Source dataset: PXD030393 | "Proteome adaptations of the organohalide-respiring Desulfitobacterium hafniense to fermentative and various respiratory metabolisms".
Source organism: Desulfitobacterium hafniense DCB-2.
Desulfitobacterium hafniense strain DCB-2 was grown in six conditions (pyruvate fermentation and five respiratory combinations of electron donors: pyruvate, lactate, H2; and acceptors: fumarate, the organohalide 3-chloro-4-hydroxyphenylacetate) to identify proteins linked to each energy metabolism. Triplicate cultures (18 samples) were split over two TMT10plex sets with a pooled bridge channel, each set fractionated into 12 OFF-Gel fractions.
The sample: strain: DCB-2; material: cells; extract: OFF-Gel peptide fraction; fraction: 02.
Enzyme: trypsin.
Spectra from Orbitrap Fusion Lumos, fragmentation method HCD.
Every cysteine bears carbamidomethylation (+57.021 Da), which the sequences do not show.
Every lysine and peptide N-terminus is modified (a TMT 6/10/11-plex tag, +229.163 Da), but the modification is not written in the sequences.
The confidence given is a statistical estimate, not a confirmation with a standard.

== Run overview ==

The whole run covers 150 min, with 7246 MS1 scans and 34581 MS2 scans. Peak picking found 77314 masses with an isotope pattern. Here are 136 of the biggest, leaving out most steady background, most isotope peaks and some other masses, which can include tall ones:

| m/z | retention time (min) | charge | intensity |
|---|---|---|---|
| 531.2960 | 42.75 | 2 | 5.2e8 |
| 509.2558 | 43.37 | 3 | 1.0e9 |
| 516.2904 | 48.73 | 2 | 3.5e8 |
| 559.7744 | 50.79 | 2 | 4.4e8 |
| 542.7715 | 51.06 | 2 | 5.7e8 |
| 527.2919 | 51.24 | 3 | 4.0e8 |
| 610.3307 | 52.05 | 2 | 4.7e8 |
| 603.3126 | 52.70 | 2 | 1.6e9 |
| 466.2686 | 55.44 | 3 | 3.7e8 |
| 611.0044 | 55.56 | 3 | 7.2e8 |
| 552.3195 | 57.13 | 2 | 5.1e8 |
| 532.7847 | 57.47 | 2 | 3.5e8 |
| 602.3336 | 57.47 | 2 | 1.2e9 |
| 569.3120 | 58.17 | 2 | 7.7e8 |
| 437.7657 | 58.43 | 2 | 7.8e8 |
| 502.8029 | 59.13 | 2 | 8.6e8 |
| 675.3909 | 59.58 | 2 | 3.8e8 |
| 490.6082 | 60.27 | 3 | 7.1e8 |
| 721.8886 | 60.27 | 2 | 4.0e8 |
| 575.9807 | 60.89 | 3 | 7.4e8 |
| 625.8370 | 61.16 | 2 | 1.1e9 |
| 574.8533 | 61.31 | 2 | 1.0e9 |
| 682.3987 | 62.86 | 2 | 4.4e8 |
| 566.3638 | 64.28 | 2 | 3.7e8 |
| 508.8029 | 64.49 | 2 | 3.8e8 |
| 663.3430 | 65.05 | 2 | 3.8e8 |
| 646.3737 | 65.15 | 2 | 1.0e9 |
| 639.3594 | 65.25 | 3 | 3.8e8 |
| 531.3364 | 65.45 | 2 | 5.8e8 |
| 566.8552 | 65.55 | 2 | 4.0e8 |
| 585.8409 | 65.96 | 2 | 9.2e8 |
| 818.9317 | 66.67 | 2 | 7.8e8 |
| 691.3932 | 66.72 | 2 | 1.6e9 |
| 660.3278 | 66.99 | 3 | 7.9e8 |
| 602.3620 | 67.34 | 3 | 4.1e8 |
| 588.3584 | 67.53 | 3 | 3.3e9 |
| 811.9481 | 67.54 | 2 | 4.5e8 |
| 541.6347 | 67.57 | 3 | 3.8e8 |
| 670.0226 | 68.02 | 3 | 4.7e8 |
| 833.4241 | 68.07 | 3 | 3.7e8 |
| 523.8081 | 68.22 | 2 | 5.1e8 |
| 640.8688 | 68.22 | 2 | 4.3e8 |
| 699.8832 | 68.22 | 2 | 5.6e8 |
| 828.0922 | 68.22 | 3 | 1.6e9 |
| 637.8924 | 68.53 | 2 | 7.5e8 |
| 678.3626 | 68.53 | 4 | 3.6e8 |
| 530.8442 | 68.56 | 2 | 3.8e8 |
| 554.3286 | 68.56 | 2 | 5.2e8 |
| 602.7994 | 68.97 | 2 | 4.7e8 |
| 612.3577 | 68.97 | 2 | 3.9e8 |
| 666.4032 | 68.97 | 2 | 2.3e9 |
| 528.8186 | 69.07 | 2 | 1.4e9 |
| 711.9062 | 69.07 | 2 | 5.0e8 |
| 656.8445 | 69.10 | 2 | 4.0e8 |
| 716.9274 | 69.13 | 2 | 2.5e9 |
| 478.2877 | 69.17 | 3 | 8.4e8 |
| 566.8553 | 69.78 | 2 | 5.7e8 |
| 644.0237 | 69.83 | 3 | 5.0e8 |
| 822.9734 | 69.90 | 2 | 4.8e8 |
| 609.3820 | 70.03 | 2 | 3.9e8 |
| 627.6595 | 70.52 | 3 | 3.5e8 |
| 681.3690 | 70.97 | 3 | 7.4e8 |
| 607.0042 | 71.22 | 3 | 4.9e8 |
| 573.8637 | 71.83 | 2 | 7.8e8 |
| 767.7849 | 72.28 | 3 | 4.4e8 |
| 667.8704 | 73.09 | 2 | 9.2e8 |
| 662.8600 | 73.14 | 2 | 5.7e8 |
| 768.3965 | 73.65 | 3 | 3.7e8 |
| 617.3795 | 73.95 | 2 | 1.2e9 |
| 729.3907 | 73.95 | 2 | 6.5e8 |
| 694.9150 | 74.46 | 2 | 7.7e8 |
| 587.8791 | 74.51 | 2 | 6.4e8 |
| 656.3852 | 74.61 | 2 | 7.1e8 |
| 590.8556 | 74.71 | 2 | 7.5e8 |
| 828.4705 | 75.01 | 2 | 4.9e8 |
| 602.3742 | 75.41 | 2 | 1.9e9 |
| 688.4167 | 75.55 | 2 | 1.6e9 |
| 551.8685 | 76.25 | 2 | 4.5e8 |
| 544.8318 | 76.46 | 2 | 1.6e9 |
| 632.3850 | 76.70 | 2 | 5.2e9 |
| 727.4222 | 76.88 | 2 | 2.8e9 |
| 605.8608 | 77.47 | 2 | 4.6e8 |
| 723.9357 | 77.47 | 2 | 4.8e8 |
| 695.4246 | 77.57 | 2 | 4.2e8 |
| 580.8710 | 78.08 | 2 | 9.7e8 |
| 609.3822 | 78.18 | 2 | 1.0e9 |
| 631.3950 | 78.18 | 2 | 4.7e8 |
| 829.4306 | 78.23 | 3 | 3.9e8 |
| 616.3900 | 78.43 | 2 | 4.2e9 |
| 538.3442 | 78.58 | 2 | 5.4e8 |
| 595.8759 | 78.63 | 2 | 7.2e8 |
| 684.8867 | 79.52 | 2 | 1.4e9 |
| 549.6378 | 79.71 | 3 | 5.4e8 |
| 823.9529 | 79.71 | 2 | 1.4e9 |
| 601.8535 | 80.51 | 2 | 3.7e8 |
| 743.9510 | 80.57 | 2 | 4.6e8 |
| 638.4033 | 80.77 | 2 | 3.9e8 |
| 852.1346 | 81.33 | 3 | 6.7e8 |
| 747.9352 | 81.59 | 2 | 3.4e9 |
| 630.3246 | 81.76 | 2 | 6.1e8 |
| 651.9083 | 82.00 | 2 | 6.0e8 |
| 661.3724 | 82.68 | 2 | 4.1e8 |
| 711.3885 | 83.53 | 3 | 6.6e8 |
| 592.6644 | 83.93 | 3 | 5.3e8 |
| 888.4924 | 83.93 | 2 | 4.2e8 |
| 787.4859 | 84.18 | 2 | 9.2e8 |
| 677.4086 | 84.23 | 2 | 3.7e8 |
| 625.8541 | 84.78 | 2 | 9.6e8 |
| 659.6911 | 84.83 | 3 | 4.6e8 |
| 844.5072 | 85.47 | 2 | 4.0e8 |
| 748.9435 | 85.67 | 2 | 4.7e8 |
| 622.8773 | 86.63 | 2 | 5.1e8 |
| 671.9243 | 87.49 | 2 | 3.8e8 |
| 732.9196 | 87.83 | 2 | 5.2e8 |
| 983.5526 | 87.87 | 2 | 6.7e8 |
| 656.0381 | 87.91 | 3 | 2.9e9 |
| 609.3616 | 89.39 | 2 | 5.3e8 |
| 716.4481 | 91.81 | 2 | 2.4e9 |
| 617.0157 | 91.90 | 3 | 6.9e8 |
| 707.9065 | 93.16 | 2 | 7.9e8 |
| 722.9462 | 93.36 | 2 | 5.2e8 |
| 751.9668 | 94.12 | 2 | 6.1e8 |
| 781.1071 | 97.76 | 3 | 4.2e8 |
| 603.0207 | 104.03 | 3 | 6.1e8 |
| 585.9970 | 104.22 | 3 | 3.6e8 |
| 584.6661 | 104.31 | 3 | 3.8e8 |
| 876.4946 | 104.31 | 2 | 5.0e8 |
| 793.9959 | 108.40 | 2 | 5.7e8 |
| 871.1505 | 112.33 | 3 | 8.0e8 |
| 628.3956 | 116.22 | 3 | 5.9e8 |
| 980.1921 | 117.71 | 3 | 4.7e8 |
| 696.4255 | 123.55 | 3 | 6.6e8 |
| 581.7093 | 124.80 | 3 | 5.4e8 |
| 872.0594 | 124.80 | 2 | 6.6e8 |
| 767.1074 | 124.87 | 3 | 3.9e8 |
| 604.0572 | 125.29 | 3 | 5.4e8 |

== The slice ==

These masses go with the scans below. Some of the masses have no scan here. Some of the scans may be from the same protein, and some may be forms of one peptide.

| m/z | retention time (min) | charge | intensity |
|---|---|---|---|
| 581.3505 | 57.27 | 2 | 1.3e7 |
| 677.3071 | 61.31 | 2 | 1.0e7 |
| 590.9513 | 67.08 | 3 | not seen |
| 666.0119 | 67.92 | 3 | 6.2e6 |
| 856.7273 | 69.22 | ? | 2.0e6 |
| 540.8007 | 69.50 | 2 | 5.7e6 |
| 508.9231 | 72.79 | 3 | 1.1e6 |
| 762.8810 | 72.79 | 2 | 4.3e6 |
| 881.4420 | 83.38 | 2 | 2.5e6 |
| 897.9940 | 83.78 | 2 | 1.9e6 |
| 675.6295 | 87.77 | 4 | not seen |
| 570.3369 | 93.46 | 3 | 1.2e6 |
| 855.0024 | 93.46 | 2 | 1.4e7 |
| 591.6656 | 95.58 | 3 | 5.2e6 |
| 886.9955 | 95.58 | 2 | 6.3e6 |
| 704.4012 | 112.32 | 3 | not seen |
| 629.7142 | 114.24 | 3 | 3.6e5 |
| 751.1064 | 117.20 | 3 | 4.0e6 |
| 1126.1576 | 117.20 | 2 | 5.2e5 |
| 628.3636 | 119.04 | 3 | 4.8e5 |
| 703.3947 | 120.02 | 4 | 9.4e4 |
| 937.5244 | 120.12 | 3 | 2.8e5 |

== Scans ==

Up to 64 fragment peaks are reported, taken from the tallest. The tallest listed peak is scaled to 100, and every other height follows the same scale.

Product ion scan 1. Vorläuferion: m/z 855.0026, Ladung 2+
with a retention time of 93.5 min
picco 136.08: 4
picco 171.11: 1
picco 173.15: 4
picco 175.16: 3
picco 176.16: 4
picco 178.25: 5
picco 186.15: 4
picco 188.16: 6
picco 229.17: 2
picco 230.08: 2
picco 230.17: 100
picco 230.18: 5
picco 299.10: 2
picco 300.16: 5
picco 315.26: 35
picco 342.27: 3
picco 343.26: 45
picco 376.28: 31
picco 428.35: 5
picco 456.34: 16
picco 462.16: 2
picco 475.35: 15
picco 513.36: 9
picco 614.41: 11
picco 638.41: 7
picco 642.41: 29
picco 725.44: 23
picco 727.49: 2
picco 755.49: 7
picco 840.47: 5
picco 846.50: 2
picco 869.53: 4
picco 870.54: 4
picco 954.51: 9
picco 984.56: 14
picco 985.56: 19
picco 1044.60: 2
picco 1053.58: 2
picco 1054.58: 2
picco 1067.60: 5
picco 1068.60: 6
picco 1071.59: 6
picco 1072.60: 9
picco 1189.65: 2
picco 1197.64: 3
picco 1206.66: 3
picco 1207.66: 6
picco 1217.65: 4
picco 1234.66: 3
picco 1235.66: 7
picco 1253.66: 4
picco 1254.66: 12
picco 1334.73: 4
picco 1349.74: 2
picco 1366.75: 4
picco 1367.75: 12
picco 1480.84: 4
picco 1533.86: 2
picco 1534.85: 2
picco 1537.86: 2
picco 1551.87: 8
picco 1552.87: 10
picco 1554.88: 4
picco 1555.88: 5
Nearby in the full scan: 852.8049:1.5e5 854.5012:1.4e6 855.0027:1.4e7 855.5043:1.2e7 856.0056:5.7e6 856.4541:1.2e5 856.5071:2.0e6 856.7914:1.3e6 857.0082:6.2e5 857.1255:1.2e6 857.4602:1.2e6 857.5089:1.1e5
Plausible peptides: {"IIGEINDSYVK": "99%"}
From: Cupin 2 conserved barrel domain protein (Dhaf_4683, B8FXS9)
Annotated peaks: 136.08 immonium Y; 171.11 int(IG); 230.08 int(ND); 230.17 intact tag; 300.16 int(IGE); 315.26 a1; 343.26 b1; 376.28 y1; 428.35 a2; 456.34 b2; 475.35 y2; 513.36 b3; 614.41 a4; 638.41 y3; 642.41 b4; 725.44 y4; 727.49 a5; 755.49 b5; 840.47 y5; 869.53 b6; 954.51 y6; 984.56 b7; 1053.58 b8-18; 1054.58 b8-18 iso1; 1067.60 y7; 1068.60 y7 iso1; 1071.59 b8; 1206.66 a9; 1234.66 b9; 1235.66 y9-18; 1253.66 y9; 1366.75 y10

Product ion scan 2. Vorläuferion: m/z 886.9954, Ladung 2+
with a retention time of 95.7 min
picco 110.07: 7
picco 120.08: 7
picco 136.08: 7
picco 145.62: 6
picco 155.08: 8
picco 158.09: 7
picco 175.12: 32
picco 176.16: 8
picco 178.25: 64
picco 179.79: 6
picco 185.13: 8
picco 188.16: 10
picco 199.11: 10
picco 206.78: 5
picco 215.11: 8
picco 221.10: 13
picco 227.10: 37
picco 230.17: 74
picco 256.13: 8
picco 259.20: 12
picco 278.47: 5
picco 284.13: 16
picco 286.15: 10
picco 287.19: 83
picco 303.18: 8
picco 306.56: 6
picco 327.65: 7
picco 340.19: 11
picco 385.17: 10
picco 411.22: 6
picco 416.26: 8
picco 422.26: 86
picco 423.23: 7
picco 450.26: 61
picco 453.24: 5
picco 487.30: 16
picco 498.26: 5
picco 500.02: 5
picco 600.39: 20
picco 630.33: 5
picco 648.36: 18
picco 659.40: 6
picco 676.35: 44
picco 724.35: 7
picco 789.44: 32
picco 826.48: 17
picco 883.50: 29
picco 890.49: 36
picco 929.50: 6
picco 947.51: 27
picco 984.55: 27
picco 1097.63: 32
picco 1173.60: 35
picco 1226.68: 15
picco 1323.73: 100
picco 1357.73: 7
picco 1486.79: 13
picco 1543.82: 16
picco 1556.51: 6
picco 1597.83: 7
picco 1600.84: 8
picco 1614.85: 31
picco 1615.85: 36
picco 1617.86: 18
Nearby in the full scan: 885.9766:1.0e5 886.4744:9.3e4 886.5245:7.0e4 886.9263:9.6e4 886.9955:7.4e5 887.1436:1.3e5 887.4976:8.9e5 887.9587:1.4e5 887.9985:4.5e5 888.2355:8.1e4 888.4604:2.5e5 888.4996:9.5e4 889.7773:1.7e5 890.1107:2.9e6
Plausible peptides: {"GYPELTGPEIALAGR": "99%"}
From: Probable GTP-binding protein EngB (engB, B8FVH0)
Annotated peaks: 136.08 immonium Y; 155.08 int(GP); 158.09 y1-17; 175.12 y1; 185.13 int(IA); 199.11 int(PE-28); 215.11 y2-17; 227.10 int(PE); 230.17 intact tag; 256.13 int(TGP); 259.20 a1; 284.13 int(GPE); 286.15 y3-17; 287.19 b1; 303.18 y3; 340.19 int(PEL); 385.17 int(TGPE); 411.22 int(PEIA); 416.26 y4; 422.26 a2; 450.26 b2; 487.30 y5; 498.26 int(PELTG); 600.39 y6; 648.36 a4; 676.35 b4; 789.44 b5; 826.48 y8; 883.50 y9; 890.49 b6; 929.50 b7-18; 947.51 b7; 984.55 y10; 1097.63 y11; 1173.60 b9; 1226.68 y12; 1323.73 y13; 1357.73 b11; 1486.79 y14

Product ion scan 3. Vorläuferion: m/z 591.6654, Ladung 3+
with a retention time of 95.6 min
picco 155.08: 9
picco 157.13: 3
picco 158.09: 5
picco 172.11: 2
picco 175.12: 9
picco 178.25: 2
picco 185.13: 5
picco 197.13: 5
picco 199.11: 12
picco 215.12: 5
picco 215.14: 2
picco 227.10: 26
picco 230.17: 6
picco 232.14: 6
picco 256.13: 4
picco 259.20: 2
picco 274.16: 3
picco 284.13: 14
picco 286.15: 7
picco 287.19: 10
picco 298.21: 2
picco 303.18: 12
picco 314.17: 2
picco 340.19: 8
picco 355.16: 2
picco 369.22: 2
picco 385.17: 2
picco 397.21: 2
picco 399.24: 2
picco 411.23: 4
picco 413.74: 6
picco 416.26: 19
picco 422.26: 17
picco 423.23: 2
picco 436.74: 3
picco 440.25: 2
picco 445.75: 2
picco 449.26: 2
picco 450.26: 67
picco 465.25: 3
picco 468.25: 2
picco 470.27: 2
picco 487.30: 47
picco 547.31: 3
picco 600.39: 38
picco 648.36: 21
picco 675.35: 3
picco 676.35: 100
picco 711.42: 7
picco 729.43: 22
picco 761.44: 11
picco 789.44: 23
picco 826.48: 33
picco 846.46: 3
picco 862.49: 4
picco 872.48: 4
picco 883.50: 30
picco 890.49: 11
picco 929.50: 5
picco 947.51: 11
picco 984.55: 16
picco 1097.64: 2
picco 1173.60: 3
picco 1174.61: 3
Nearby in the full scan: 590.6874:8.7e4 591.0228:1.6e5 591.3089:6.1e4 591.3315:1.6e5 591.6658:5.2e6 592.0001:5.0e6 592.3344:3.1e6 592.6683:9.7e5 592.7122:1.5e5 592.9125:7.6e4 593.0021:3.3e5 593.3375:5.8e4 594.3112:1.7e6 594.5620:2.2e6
The same neutral mass as scan 2, at another charge and at about the same time. Shared peaks include that scan's y3, y4, y5, y6, y8, y9, y10 and y11.
Plausible peptides: {"GYPELTGPEIALAGR": "99%"}
From: Probable GTP-binding protein EngB (engB, B8FVH0)
Annotated peaks: 155.08 int(GP); 157.13 int(IA-28); 158.09 y1-17; 175.12 y1; 185.13 int(IA); 197.13 int(LT-18); 199.11 int(PE-28); 215.12 y2-17; 215.14 int(LT); 227.10 int(PE); 230.17 intact tag; 232.14 y2; 256.13 int(TGP); 259.20 a1; 284.13 int(GPE); 286.15 y3-17; 287.19 b1; 298.21 int(IAL); 303.18 y3; 314.17 int(EIA); 340.19 int(PEL); 369.22 int(LTGP); 385.17 int(TGPE); 397.21 int(GPEI); 399.24 y4-17; 411.23 int(PEIA); 413.74 y8^2; 416.26 y4; 422.26 a2; 450.26 b2; 470.27 y5-17; 487.30 y5; 547.31 b3; 600.39 y6; 648.36 a4; 676.35 b4; 711.42 y7-18; 729.43 y7; 761.44 a5; 789.44 b5; 826.48 y8; 862.49 a6; 872.48 b6-18; 883.50 y9; 890.49 b6; 929.50 b7-18; 947.51 b7; 984.55 y10; 1097.64 y11; 1173.60 b9; 1174.61 b9 iso1

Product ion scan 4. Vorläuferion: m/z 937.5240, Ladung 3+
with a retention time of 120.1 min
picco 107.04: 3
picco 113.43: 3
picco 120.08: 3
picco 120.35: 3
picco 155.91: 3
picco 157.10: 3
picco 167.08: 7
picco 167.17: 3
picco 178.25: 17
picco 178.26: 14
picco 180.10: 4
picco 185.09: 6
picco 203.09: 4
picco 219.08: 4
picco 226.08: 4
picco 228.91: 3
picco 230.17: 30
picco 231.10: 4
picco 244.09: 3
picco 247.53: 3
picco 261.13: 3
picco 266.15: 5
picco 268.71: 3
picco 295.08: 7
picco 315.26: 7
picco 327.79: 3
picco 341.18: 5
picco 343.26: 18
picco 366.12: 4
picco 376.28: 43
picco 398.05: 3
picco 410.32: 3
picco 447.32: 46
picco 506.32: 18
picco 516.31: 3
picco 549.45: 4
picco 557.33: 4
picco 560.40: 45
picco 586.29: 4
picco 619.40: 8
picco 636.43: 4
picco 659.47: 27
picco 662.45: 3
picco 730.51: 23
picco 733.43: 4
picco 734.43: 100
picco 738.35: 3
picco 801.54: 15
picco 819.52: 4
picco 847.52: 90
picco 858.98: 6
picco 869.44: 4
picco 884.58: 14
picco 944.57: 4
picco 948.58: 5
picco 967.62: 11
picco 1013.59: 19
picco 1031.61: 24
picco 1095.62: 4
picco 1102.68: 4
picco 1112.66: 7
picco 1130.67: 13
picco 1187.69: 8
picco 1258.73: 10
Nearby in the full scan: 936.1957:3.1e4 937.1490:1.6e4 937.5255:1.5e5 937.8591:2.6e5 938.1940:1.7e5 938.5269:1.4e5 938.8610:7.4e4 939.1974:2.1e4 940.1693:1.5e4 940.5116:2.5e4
Plausible peptides: {"IYLDLPSVGATENLM(+15.99)M(+15.99)AAVLAK": "99%"}
From: UDP-N-acetylglucosamine 1-carboxyvinyltransferase (murA, B8FT54)
Annotated peaks: 157.10 int(VG); 167.08 int(PS-18); 185.09 int(PS); 219.08 int(M(+15.99)A); 226.08 int(EN-18); 230.17 intact tag; 231.10 int(TE); 244.09 int(EN); 261.13 int(LM(+15.99)); 295.08 int(M(+15.99)M(+15.99)); 315.26 a1; 341.18 int(PSVG); 343.26 b1; 366.12 int(M(+15.99)M(+15.99)A); 376.28 y1; 447.32 y2; 506.32 b2; 560.40 y3; 619.40 b3; 659.47 y4; 730.51 y5; 734.43 b4; 801.54 y6; 819.52 a5; 847.52 b5; 884.58 y7-64; 944.57 b6; 948.58 y7; 1013.59 b7-18; 1031.61 b7; 1095.62 y8; 1102.68 a8; 1112.66 b8-18; 1130.67 b8; 1187.69 b9; 1258.73 b10

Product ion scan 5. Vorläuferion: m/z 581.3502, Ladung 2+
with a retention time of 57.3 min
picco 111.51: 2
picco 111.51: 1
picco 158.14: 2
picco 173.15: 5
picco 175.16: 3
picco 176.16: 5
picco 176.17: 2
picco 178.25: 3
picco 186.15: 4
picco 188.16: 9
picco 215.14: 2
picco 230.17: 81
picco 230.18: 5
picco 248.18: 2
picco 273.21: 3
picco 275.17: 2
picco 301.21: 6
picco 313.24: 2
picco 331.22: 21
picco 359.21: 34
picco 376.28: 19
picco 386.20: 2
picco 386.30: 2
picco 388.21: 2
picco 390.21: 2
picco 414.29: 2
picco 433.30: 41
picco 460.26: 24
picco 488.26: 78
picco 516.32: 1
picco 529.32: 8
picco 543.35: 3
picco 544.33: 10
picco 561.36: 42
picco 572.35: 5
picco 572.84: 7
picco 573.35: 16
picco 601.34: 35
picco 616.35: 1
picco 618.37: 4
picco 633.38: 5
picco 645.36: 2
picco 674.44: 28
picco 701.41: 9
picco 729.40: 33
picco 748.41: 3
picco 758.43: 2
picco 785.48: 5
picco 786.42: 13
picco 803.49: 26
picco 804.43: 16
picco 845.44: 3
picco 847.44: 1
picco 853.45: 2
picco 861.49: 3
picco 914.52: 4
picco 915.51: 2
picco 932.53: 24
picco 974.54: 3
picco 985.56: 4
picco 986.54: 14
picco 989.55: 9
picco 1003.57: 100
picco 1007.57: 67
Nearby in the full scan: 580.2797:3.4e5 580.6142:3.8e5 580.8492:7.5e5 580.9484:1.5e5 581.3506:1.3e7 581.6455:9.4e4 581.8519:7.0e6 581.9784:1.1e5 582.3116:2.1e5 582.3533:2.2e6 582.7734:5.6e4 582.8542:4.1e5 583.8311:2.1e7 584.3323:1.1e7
Plausible peptides: none found

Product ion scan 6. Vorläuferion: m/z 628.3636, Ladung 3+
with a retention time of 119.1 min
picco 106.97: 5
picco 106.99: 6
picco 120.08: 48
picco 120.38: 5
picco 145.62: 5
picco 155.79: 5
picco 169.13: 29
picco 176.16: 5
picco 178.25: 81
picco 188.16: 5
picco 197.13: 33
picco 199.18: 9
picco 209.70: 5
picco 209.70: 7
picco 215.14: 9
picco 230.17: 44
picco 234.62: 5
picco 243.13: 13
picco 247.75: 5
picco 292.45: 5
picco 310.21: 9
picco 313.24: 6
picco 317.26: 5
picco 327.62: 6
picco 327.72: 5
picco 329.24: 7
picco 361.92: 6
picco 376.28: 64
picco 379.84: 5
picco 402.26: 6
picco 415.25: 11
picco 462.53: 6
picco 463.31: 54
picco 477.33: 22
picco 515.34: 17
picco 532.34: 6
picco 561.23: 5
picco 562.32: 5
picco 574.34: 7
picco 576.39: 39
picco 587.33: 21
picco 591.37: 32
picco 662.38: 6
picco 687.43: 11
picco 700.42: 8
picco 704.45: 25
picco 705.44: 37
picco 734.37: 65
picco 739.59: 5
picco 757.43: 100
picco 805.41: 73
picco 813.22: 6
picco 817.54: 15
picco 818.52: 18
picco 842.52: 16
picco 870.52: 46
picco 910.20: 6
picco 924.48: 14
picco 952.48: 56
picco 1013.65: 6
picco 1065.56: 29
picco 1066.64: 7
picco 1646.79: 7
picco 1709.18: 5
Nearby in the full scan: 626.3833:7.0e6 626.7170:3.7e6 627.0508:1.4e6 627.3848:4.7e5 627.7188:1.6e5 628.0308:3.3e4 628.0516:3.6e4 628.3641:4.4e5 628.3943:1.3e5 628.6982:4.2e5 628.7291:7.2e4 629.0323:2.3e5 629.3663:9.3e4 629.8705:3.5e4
Plausible peptides: {"ANFGDAFLIELSK": "99%"}
From: FHA domain containing protein (Dhaf_3849, B8FS77)
Annotated peaks: 120.08 immonium F; 215.14 int(IE-28); 230.17 intact tag; 243.13 int(IE); 376.28 y1; 415.25 b2; 463.31 y2; 562.32 b3; 576.39 y3; 687.43 y4-18; 705.44 y4; 734.37 b5; 805.41 b6; 818.52 y5; 924.48 a7; 952.48 b7; 1065.56 b8

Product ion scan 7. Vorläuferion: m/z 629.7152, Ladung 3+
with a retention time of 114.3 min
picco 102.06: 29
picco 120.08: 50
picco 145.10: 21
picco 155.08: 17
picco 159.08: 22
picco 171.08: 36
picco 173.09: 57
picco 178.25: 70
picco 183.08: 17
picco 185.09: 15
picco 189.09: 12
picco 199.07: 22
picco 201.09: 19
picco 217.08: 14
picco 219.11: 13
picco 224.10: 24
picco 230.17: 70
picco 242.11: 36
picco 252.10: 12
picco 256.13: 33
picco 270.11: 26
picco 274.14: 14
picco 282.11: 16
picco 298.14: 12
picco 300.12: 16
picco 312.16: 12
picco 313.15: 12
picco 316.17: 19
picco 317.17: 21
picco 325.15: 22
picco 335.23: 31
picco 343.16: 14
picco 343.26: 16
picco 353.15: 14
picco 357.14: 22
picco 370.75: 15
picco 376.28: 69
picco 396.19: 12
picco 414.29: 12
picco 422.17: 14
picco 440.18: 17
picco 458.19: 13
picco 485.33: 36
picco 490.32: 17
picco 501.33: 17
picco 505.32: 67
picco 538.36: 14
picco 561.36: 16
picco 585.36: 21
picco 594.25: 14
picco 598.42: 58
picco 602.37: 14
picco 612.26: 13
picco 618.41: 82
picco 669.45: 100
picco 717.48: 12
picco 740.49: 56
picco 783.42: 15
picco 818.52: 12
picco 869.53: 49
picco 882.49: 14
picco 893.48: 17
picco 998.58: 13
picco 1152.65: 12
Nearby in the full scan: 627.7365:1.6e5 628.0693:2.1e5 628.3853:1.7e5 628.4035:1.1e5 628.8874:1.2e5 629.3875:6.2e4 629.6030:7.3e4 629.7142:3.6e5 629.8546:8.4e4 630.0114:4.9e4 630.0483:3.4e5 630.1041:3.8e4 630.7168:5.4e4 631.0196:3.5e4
Plausible peptides: {"LAALAAEEATVLEK": "99%"}
From: UDP-N-acetylglucosamine 1-carboxyvinyltransferase (murA, B8FT54)
Annotated peaks: 102.06 immonium E; 230.17 intact tag; 343.26 b1; 376.28 y1; 414.29 b2; 485.33 b3; 505.32 y2; 598.42 b4; 618.41 y3; 669.45 b5; 717.48 y4; 740.49 b6; 818.52 y5; 869.53 b7; 998.58 b8; 1152.65 b10-18

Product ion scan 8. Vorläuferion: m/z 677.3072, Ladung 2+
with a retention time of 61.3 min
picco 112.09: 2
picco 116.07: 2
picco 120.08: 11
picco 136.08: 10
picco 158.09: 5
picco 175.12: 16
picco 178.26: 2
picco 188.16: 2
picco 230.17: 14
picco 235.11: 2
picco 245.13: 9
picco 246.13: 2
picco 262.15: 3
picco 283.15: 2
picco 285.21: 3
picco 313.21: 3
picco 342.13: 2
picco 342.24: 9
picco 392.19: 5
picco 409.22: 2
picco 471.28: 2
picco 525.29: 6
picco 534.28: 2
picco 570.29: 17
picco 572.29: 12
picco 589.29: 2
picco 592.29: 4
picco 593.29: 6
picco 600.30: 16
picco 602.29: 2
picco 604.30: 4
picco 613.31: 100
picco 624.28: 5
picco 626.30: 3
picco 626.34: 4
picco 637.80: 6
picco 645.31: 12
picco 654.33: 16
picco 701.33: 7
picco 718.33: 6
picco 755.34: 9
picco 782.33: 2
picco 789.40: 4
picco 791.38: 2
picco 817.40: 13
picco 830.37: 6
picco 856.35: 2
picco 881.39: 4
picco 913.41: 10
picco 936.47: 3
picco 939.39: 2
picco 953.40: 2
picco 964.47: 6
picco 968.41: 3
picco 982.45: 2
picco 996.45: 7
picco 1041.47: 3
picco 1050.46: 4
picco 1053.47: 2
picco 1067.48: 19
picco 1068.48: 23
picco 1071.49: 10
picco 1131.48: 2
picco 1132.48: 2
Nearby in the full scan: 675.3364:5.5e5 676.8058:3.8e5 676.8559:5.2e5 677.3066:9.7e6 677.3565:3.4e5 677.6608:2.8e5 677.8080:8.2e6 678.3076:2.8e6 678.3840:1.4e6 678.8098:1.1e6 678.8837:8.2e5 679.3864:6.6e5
Plausible peptides: {"M(+15.99)M(+15.99)EEYFSR": "99%"}
From: Probable GTP-binding protein EngB (engB, B8FVH0)
Annotated peaks: 112.09 immonium R-17; 120.08 immonium F; 136.08 immonium Y; 158.09 y1-17; 175.12 y1; 230.17 intact tag; 245.13 y2-17; 262.15 y2; 392.19 y3-17; 409.22 y3; 572.29 y4; 589.29 b3-64; 645.31 p-64^2; 701.33 y5; 718.33 b4-64; 782.33 b4; 830.37 y6; 881.39 b5-64; 913.41 y7-64

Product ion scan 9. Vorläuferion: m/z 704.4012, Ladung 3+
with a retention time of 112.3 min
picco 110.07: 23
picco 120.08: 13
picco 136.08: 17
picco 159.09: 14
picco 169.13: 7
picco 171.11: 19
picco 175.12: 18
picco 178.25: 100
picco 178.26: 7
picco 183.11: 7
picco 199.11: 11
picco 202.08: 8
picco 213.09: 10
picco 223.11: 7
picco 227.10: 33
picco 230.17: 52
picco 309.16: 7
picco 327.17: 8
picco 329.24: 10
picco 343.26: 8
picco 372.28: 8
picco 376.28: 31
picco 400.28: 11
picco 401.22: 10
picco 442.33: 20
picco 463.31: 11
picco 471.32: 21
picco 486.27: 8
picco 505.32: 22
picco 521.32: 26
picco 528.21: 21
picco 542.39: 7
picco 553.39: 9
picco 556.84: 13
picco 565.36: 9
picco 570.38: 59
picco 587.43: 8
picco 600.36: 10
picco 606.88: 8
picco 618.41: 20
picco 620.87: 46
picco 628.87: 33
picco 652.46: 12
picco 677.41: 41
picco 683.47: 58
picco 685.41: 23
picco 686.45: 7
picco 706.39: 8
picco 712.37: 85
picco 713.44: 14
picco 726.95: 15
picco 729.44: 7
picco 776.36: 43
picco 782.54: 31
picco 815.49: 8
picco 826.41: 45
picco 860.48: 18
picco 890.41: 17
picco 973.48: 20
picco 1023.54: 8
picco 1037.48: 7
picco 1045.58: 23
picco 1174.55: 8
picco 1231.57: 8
Plausible peptides: {"LEQLM(+15.99)YLVAVNESK": "90%"}
From: Transcriptional regulator, LysR family (Dhaf_4911, B8G0G9)
Annotated peaks: 136.08 immonium Y; 230.17 intact tag; 343.26 b1; 376.28 y1; 463.31 y2; 600.36 b3; 706.39 y4; 713.44 b4; 860.48 b5; 1023.54 b6

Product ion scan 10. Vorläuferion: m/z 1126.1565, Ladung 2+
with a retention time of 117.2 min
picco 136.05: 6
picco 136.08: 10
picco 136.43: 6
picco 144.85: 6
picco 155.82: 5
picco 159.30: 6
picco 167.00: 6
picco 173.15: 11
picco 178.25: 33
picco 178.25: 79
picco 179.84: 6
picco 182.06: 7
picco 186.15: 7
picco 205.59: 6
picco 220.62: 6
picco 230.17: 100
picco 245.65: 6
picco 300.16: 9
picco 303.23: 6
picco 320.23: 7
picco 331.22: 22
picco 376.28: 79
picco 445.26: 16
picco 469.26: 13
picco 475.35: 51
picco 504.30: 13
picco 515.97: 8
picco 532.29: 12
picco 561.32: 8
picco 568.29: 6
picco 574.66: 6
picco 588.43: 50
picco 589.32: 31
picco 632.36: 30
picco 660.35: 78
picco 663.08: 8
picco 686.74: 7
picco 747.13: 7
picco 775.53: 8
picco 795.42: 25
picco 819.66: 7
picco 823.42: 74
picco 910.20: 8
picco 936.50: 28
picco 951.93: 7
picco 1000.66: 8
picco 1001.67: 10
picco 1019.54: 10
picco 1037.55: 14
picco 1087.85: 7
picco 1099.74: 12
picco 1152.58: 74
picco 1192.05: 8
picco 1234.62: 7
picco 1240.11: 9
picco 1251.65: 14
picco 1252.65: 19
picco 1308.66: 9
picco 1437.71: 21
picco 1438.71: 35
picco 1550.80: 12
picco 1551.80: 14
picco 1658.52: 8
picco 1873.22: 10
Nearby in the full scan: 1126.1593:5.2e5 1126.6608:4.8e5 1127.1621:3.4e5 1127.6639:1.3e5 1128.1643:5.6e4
Plausible peptides: {"TNSGAYLTDVGELIIVK": "99%"}
From: Transcriptional regulator, LysR family (Dhaf_4911, B8G0G9)
Annotated peaks: 136.08 immonium Y; 230.17 intact tag; 300.16 int(GEL); 303.23 a1; 331.22 b1; 376.28 y1; 445.26 b2; 475.35 y2; 504.30 a3; 532.29 b3; 561.32 a4; 588.43 y3; 589.32 b4; 632.36 a5; 660.35 b5; 795.42 a6; 823.42 b6; 936.50 b7; 1000.66 y7; 1019.54 b8-18; 1037.55 b8; 1099.74 y8; 1152.58 b9; 1234.62 b10-17; 1251.65 b10; 1252.65 b10 iso1; 1308.66 b11; 1437.71 b12; 1438.71 b12 iso1; 1550.80 b13; 1551.80 b13 iso1

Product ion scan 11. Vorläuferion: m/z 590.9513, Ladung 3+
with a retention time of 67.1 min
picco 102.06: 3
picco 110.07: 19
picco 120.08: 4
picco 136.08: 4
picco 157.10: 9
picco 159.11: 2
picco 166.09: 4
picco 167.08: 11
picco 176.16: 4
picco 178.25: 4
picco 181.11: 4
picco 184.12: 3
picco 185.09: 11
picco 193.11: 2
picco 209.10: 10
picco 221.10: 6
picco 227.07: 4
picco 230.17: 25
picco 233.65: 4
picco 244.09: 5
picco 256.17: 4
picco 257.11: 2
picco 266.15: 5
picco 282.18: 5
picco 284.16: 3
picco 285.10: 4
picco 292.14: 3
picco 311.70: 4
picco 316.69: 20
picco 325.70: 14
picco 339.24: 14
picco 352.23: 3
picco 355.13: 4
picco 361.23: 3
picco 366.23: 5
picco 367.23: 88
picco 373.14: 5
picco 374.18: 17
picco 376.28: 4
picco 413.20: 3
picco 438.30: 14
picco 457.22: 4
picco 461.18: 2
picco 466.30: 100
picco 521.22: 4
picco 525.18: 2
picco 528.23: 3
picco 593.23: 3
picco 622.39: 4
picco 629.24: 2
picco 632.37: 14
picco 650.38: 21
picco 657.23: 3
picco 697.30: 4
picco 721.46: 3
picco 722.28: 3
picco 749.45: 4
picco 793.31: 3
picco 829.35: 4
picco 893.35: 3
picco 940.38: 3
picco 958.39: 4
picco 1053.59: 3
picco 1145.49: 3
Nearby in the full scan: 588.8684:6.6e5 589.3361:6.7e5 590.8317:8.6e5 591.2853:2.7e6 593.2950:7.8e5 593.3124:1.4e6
Plausible peptides: {"HVPSVEDQEM(+15.99)HAF": "98%"}
From: Probable GTP-binding protein EngB (engB, B8FVH0)
Annotated peaks: 102.06 immonium E; 110.07 immonium H; 120.08 immonium F; 157.10 int(PS-28); 166.09 y1; 167.08 int(PS-18); 181.11 int(HA-28); 184.12 b1^2; 185.09 int(PS); 209.10 int(HA); 230.17 intact tag; 233.65 b2^2; 244.09 int(DQ); 257.11 int(M(+15.99)H-28); 266.15 int(VPS-18); 282.18 b3^2; 284.16 int(VPS); 285.10 int(M(+15.99)H); 316.69 b4-18^2; 325.70 b4^2; 339.24 a1; 355.13 int(EDQ-18); 366.23 b5-18^2; 367.23 b1; 373.14 int(EDQ); 374.18 y3; 413.20 int(PSVE); 438.30 a2; 457.22 y4-64; 466.30 b2; 521.22 y4; 528.23 int(PSVED); 622.39 a4; 632.37 b4-18; 650.38 b4; 721.46 a5; 749.45 b5; 829.35 y7-64; 893.35 y7; 958.39 y8-64

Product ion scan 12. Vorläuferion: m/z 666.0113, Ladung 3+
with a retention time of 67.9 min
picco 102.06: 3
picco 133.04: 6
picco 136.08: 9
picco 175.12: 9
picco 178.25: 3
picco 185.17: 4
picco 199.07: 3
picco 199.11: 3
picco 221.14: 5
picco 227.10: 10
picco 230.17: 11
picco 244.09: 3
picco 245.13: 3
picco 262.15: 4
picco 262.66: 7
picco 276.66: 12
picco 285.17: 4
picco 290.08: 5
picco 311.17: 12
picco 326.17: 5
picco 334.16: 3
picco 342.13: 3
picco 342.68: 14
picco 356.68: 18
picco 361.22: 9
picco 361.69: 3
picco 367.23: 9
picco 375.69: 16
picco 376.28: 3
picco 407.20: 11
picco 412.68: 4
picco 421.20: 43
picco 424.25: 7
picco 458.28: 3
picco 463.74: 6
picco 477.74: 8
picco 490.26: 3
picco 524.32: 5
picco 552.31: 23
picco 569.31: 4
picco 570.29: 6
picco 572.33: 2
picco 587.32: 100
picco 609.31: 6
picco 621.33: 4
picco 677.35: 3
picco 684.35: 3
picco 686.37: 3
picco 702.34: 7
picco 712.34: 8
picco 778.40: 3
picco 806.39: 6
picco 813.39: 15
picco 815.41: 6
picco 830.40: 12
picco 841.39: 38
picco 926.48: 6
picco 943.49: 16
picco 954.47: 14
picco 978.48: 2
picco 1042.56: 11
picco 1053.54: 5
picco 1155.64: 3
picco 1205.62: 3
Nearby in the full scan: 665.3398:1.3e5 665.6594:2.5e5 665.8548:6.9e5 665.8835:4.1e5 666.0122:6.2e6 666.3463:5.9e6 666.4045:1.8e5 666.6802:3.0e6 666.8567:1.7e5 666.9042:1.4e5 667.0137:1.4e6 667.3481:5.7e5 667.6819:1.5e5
Plausible peptides: {"HGQCEIVLQDPEVSR": "99%"}
From: FHA domain containing protein (Dhaf_3849, B8FS77)
Annotated peaks: 102.06 immonium E; 133.04 immonium C(cam); 175.12 y1; 199.11 int(PE-28); 227.10 int(PE); 230.17 intact tag; 244.09 int(QD); 245.13 y2-17; 262.15 y2; 276.66 b3^2; 290.08 int(CE); 326.17 int(PEV); 342.13 int(DPE); 356.68 b4^2; 361.22 y3; 367.23 b1; 412.68 b5-17^2; 421.20 b5^2; 424.25 b2; 477.74 b6^2; 490.26 y4; 524.32 a3; 552.31 b3; 569.31 y5-18; 570.29 y5-17; 587.32 y5; 684.35 a4; 702.34 y6; 712.34 b4; 806.39 y14-18^2; 813.39 a5; 830.40 y7; 841.39 b5; 926.48 a6; 943.49 y8; 954.47 b6; 1042.56 y9; 1053.54 b7; 1155.64 y10

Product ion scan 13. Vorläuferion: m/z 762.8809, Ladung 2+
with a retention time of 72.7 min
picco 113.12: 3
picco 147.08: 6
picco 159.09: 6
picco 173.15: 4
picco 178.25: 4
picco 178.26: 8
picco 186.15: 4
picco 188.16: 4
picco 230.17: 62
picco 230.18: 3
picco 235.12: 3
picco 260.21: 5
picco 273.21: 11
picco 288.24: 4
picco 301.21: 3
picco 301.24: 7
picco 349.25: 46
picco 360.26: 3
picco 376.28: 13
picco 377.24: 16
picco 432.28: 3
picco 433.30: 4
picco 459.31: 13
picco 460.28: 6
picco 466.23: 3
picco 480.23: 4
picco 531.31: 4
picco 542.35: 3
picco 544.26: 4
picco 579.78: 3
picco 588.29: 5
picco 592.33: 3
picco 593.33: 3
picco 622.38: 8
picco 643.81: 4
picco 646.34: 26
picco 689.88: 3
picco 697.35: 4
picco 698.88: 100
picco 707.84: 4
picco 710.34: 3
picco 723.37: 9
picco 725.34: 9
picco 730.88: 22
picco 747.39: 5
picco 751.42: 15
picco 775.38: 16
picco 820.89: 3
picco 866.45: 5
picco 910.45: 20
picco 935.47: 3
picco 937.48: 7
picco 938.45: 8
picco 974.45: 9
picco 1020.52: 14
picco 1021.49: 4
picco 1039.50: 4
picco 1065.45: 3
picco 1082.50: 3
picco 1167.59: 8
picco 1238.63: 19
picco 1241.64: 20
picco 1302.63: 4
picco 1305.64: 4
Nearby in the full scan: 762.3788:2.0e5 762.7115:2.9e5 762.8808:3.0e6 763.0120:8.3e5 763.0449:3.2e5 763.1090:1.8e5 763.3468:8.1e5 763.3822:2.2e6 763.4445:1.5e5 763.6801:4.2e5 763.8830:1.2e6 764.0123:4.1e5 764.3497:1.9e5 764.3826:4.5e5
Plausible peptides: {"FM(+15.99)ADEYM(+15.99)K": "90%"}
From: Transcriptional regulator, LysR family (Dhaf_4911, B8G0G9)
Annotated peaks: 230.17 intact tag; 349.25 a1; 376.28 y1; 377.24 b1; 459.31 y2-64; 460.28 b2-64; 531.31 b3-64; 622.38 y3-64; 646.34 b4-64; 710.34 b4; 730.88 p-64^2; 751.42 y4-64; 775.38 b5-64; 866.45 y5-64; 937.48 y6-64; 938.45 b6-64

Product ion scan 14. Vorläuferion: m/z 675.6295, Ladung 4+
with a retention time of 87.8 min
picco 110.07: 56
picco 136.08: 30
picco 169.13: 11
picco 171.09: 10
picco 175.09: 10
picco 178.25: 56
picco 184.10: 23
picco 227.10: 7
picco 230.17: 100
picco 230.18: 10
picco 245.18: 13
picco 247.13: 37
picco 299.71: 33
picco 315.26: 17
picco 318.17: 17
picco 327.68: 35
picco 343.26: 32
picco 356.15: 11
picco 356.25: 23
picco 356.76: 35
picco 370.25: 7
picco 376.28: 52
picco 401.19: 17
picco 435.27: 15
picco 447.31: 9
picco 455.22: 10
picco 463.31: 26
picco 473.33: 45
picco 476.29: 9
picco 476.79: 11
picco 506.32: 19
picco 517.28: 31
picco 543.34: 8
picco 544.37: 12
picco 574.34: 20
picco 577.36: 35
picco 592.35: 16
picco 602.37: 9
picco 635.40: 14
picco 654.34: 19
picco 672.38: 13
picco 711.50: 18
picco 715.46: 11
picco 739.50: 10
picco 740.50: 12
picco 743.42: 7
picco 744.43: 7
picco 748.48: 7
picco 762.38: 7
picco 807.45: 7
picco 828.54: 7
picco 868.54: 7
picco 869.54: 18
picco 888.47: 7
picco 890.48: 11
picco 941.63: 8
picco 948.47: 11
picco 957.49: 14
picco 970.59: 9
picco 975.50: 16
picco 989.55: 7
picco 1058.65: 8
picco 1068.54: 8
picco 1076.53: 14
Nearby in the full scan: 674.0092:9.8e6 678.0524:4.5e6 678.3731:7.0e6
Plausible peptides: {"GTEHM(+15.99)PVAPEEVHVLLIEPK": "99%"}
From: Cupin 2 conserved barrel domain protein (Dhaf_4683, B8FXS9)
Annotated peaks: 110.07 immonium H; 230.17 intact tag; 327.68 b4^2; 356.15 int(PEE); 376.28 y1; 401.19 b5^2; 455.22 int(PEEV); 473.33 y2; 517.28 b3; 602.37 y3; 654.34 b4; 715.46 y4; 828.54 y5; 941.63 y6; 1068.54 b8

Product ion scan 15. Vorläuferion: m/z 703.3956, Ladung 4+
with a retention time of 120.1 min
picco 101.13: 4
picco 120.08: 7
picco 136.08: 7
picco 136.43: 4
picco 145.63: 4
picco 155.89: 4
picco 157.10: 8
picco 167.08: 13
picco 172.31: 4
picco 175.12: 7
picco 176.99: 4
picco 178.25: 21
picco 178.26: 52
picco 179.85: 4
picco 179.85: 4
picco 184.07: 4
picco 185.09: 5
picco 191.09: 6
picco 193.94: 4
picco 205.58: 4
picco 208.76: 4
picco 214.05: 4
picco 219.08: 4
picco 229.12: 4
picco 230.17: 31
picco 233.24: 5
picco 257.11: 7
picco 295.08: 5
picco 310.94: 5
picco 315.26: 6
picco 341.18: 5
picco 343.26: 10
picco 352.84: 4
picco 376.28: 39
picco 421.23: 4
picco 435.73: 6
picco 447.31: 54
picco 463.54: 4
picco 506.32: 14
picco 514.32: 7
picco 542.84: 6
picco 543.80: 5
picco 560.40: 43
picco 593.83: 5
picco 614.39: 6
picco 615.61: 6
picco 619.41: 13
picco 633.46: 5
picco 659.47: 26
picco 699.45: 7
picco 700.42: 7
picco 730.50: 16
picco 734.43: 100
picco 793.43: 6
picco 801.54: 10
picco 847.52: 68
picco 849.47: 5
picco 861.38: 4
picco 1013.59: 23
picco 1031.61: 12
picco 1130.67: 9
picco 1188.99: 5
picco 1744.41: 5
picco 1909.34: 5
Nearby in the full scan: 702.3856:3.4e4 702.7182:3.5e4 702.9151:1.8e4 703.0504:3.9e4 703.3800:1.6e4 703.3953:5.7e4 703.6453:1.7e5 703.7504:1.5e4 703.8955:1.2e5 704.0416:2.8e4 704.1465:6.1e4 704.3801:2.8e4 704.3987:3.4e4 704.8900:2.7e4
The same neutral mass as scan 4, at another charge and at about the same time. Recurring here: scan 4's b7, b8, y1, y2, y3, y4, y5 and y6.
Plausible peptides: {"IYLDLPSVGATENLM(+15.99)M(+15.99)AAVLAK": "99%"}
From: UDP-N-acetylglucosamine 1-carboxyvinyltransferase (murA, B8FT54)
Annotated peaks: 136.08 immonium Y; 157.10 int(VG); 167.08 int(PS-18); 185.09 int(PS); 191.09 int(M(+15.99)A-28); 219.08 int(M(+15.99)A); 229.12 int(LD); 230.17 intact tag; 295.08 int(M(+15.99)M(+15.99)); 315.26 a1; 341.18 int(PSVG); 343.26 b1; 376.28 y1; 447.31 y2; 506.32 b2; 560.40 y3; 619.41 b3; 659.47 y4; 730.50 y5; 734.43 b4; 801.54 y6; 847.52 b5; 1013.59 b7-18; 1031.61 b7; 1130.67 b8

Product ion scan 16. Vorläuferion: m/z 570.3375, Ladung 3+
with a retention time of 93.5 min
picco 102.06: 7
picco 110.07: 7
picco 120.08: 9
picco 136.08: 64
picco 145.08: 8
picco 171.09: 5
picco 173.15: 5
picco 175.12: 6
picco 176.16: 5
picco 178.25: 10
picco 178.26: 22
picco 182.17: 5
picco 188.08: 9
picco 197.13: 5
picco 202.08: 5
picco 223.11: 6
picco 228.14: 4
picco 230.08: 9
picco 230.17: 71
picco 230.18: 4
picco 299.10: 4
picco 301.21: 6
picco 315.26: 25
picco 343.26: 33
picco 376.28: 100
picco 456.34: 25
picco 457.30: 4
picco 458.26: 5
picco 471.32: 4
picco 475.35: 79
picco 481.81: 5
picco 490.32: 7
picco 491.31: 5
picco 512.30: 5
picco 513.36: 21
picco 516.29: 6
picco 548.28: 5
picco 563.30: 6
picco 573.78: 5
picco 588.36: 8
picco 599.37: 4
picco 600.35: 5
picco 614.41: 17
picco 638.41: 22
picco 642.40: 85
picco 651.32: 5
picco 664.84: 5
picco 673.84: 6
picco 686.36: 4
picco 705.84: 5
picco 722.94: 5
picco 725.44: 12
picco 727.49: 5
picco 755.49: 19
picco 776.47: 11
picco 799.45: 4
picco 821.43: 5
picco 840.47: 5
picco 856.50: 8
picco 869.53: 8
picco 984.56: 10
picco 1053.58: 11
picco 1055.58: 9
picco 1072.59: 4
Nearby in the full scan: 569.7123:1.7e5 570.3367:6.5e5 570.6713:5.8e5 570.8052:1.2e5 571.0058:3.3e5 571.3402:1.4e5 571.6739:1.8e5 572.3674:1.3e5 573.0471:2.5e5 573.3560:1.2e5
Same neutral mass as scan 1, at another charge and at about the same time. Recurring here: scan 1's b5, b6, b7, y1, y2, y3, y4 and y5.
Plausible peptides: {"IIGEINDSYVK": "99%"}
From: Cupin 2 conserved barrel domain protein (Dhaf_4683, B8FXS9)
Annotated peaks: 102.06 immonium E; 136.08 immonium Y; 202.08 int(ND-28); 228.14 int(IN); 230.08 int(ND); 230.17 intact tag; 315.26 a1; 343.26 b1; 376.28 y1; 456.34 b2; 475.35 y2; 513.36 b3; 614.41 a4; 638.41 y3; 642.40 b4; 725.44 y4; 727.49 a5; 755.49 b5; 840.47 y5; 869.53 b6; 984.56 b7; 1053.58 b8-18

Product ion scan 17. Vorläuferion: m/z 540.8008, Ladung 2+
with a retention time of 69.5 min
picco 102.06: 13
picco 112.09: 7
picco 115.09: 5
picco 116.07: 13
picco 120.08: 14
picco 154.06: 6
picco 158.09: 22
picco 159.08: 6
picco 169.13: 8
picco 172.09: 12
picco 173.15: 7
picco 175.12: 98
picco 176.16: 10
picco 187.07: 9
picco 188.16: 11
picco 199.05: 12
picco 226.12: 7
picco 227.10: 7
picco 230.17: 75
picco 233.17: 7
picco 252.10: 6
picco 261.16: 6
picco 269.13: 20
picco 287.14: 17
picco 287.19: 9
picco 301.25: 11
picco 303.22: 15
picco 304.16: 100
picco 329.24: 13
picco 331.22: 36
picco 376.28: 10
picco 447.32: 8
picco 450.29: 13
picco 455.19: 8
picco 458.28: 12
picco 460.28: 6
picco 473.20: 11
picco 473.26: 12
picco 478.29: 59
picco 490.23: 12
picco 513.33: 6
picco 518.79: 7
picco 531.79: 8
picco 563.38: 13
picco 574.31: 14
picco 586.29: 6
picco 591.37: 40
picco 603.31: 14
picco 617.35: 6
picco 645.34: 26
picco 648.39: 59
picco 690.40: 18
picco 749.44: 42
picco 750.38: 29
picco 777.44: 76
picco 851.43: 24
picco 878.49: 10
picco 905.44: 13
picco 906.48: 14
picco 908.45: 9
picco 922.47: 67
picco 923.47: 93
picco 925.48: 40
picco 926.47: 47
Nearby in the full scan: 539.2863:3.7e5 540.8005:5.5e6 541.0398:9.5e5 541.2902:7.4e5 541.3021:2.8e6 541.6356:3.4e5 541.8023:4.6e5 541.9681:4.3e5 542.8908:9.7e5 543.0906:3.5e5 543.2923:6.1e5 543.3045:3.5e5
Plausible peptides: {"TFLGEER": "99%"}
From: Peptidase C26 (Dhaf_1349, B8G287)
Annotated peaks: 102.06 immonium E; 112.09 immonium R-17; 120.08 immonium F; 158.09 y1-17; 159.08 int(GE-28); 175.12 y1; 187.07 int(GE); 230.17 intact tag; 233.17 int(FL-28); 261.16 int(FL); 287.14 y2-17; 303.22 a1; 304.16 y2; 331.22 b1; 450.29 a2; 460.28 b2-18; 473.20 y4-17; 478.29 b2; 490.23 y4; 531.79 p-18^2; 563.38 a3; 586.29 y5-17; 591.37 b3; 603.31 y5; 648.39 b4; 749.44 a5; 750.38 y6; 777.44 b5; 878.49 a6; 906.48 b6

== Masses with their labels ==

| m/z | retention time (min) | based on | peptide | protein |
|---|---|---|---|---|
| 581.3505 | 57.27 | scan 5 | not assigned | - |
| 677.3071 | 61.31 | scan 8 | M(+15.99)M(+15.99)EEYFSR | engB |
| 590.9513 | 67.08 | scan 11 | HVPSVEDQEM(+15.99)HAF | engB |
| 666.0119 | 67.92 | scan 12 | HGQCEIVLQDPEVSR | FHA domain containing protein (B8FS77) |
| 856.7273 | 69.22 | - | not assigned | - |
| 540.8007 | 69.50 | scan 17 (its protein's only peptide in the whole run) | TFLGEER | Peptidase C26 (B8G287) (rests on one peptide) |
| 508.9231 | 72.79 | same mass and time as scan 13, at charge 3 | FM(+15.99)ADEYM(+15.99)K | Transcriptional regulator, LysR family (B8G0G9) |
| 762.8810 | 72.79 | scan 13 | FM(+15.99)ADEYM(+15.99)K | Transcriptional regulator, LysR family (B8G0G9) |
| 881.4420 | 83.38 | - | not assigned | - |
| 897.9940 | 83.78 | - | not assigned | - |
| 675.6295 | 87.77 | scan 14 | GTEHM(+15.99)PVAPEEVHVLLIEPK | Cupin 2 conserved barrel domain protein (B8FXS9) |
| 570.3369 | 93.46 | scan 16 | IIGEINDSYVK | Cupin 2 conserved barrel domain protein (B8FXS9) |
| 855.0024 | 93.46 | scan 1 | IIGEINDSYVK | Cupin 2 conserved barrel domain protein (B8FXS9) |
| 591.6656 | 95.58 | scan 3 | GYPELTGPEIALAGR | engB |
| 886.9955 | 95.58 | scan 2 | GYPELTGPEIALAGR | engB |
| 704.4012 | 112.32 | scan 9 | LEQLM(+15.99)YLVAVNESK | Transcriptional regulator, LysR family (B8G0G9) |
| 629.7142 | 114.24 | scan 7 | LAALAAEEATVLEK | murA |
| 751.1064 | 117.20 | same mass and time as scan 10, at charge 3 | TNSGAYLTDVGELIIVK | Transcriptional regulator, LysR family (B8G0G9) |
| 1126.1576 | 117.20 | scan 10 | TNSGAYLTDVGELIIVK | Transcriptional regulator, LysR family (B8G0G9) |
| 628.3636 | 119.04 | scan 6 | ANFGDAFLIELSK | FHA domain containing protein (B8FS77) |
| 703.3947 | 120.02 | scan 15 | IYLDLPSVGATENLM(+15.99)M(+15.99)AAVLAK | murA |
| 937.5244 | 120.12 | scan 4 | IYLDLPSVGATENLM(+15.99)M(+15.99)AAVLAK | murA |

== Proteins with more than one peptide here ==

- Scans 1, 14 and 16: 2 peptides of Cupin 2 conserved barrel domain protein (Dhaf_4683, B8FXS9). These scans cover residues 26-36 and 85-104 of its 124 residues.
- Scans 2, 3, 8 and 11: 3 peptides of Probable GTP-binding protein EngB (engB, B8FVH0). These scans cover residues 18-32, 96-103 and 118-130 of its 201 residues.
- Scans 4, 7 and 15: 2 peptides of UDP-N-acetylglucosamine 1-carboxyvinyltransferase (murA, B8FT54). These scans cover residues 158-179 and 379-392 of its 419 residues.
- Scans 6 and 12: 2 peptides of FHA domain containing protein (Dhaf_3849, B8FS77). These scans cover residues 70-82 and 200-214 of its 267 residues.
- Scans 9, 10 and 13: 3 peptides of Transcriptional regulator, LysR family (Dhaf_4911, B8G0G9). These scans cover residues 3-16, 51-67 and 245-252 of its 303 residues.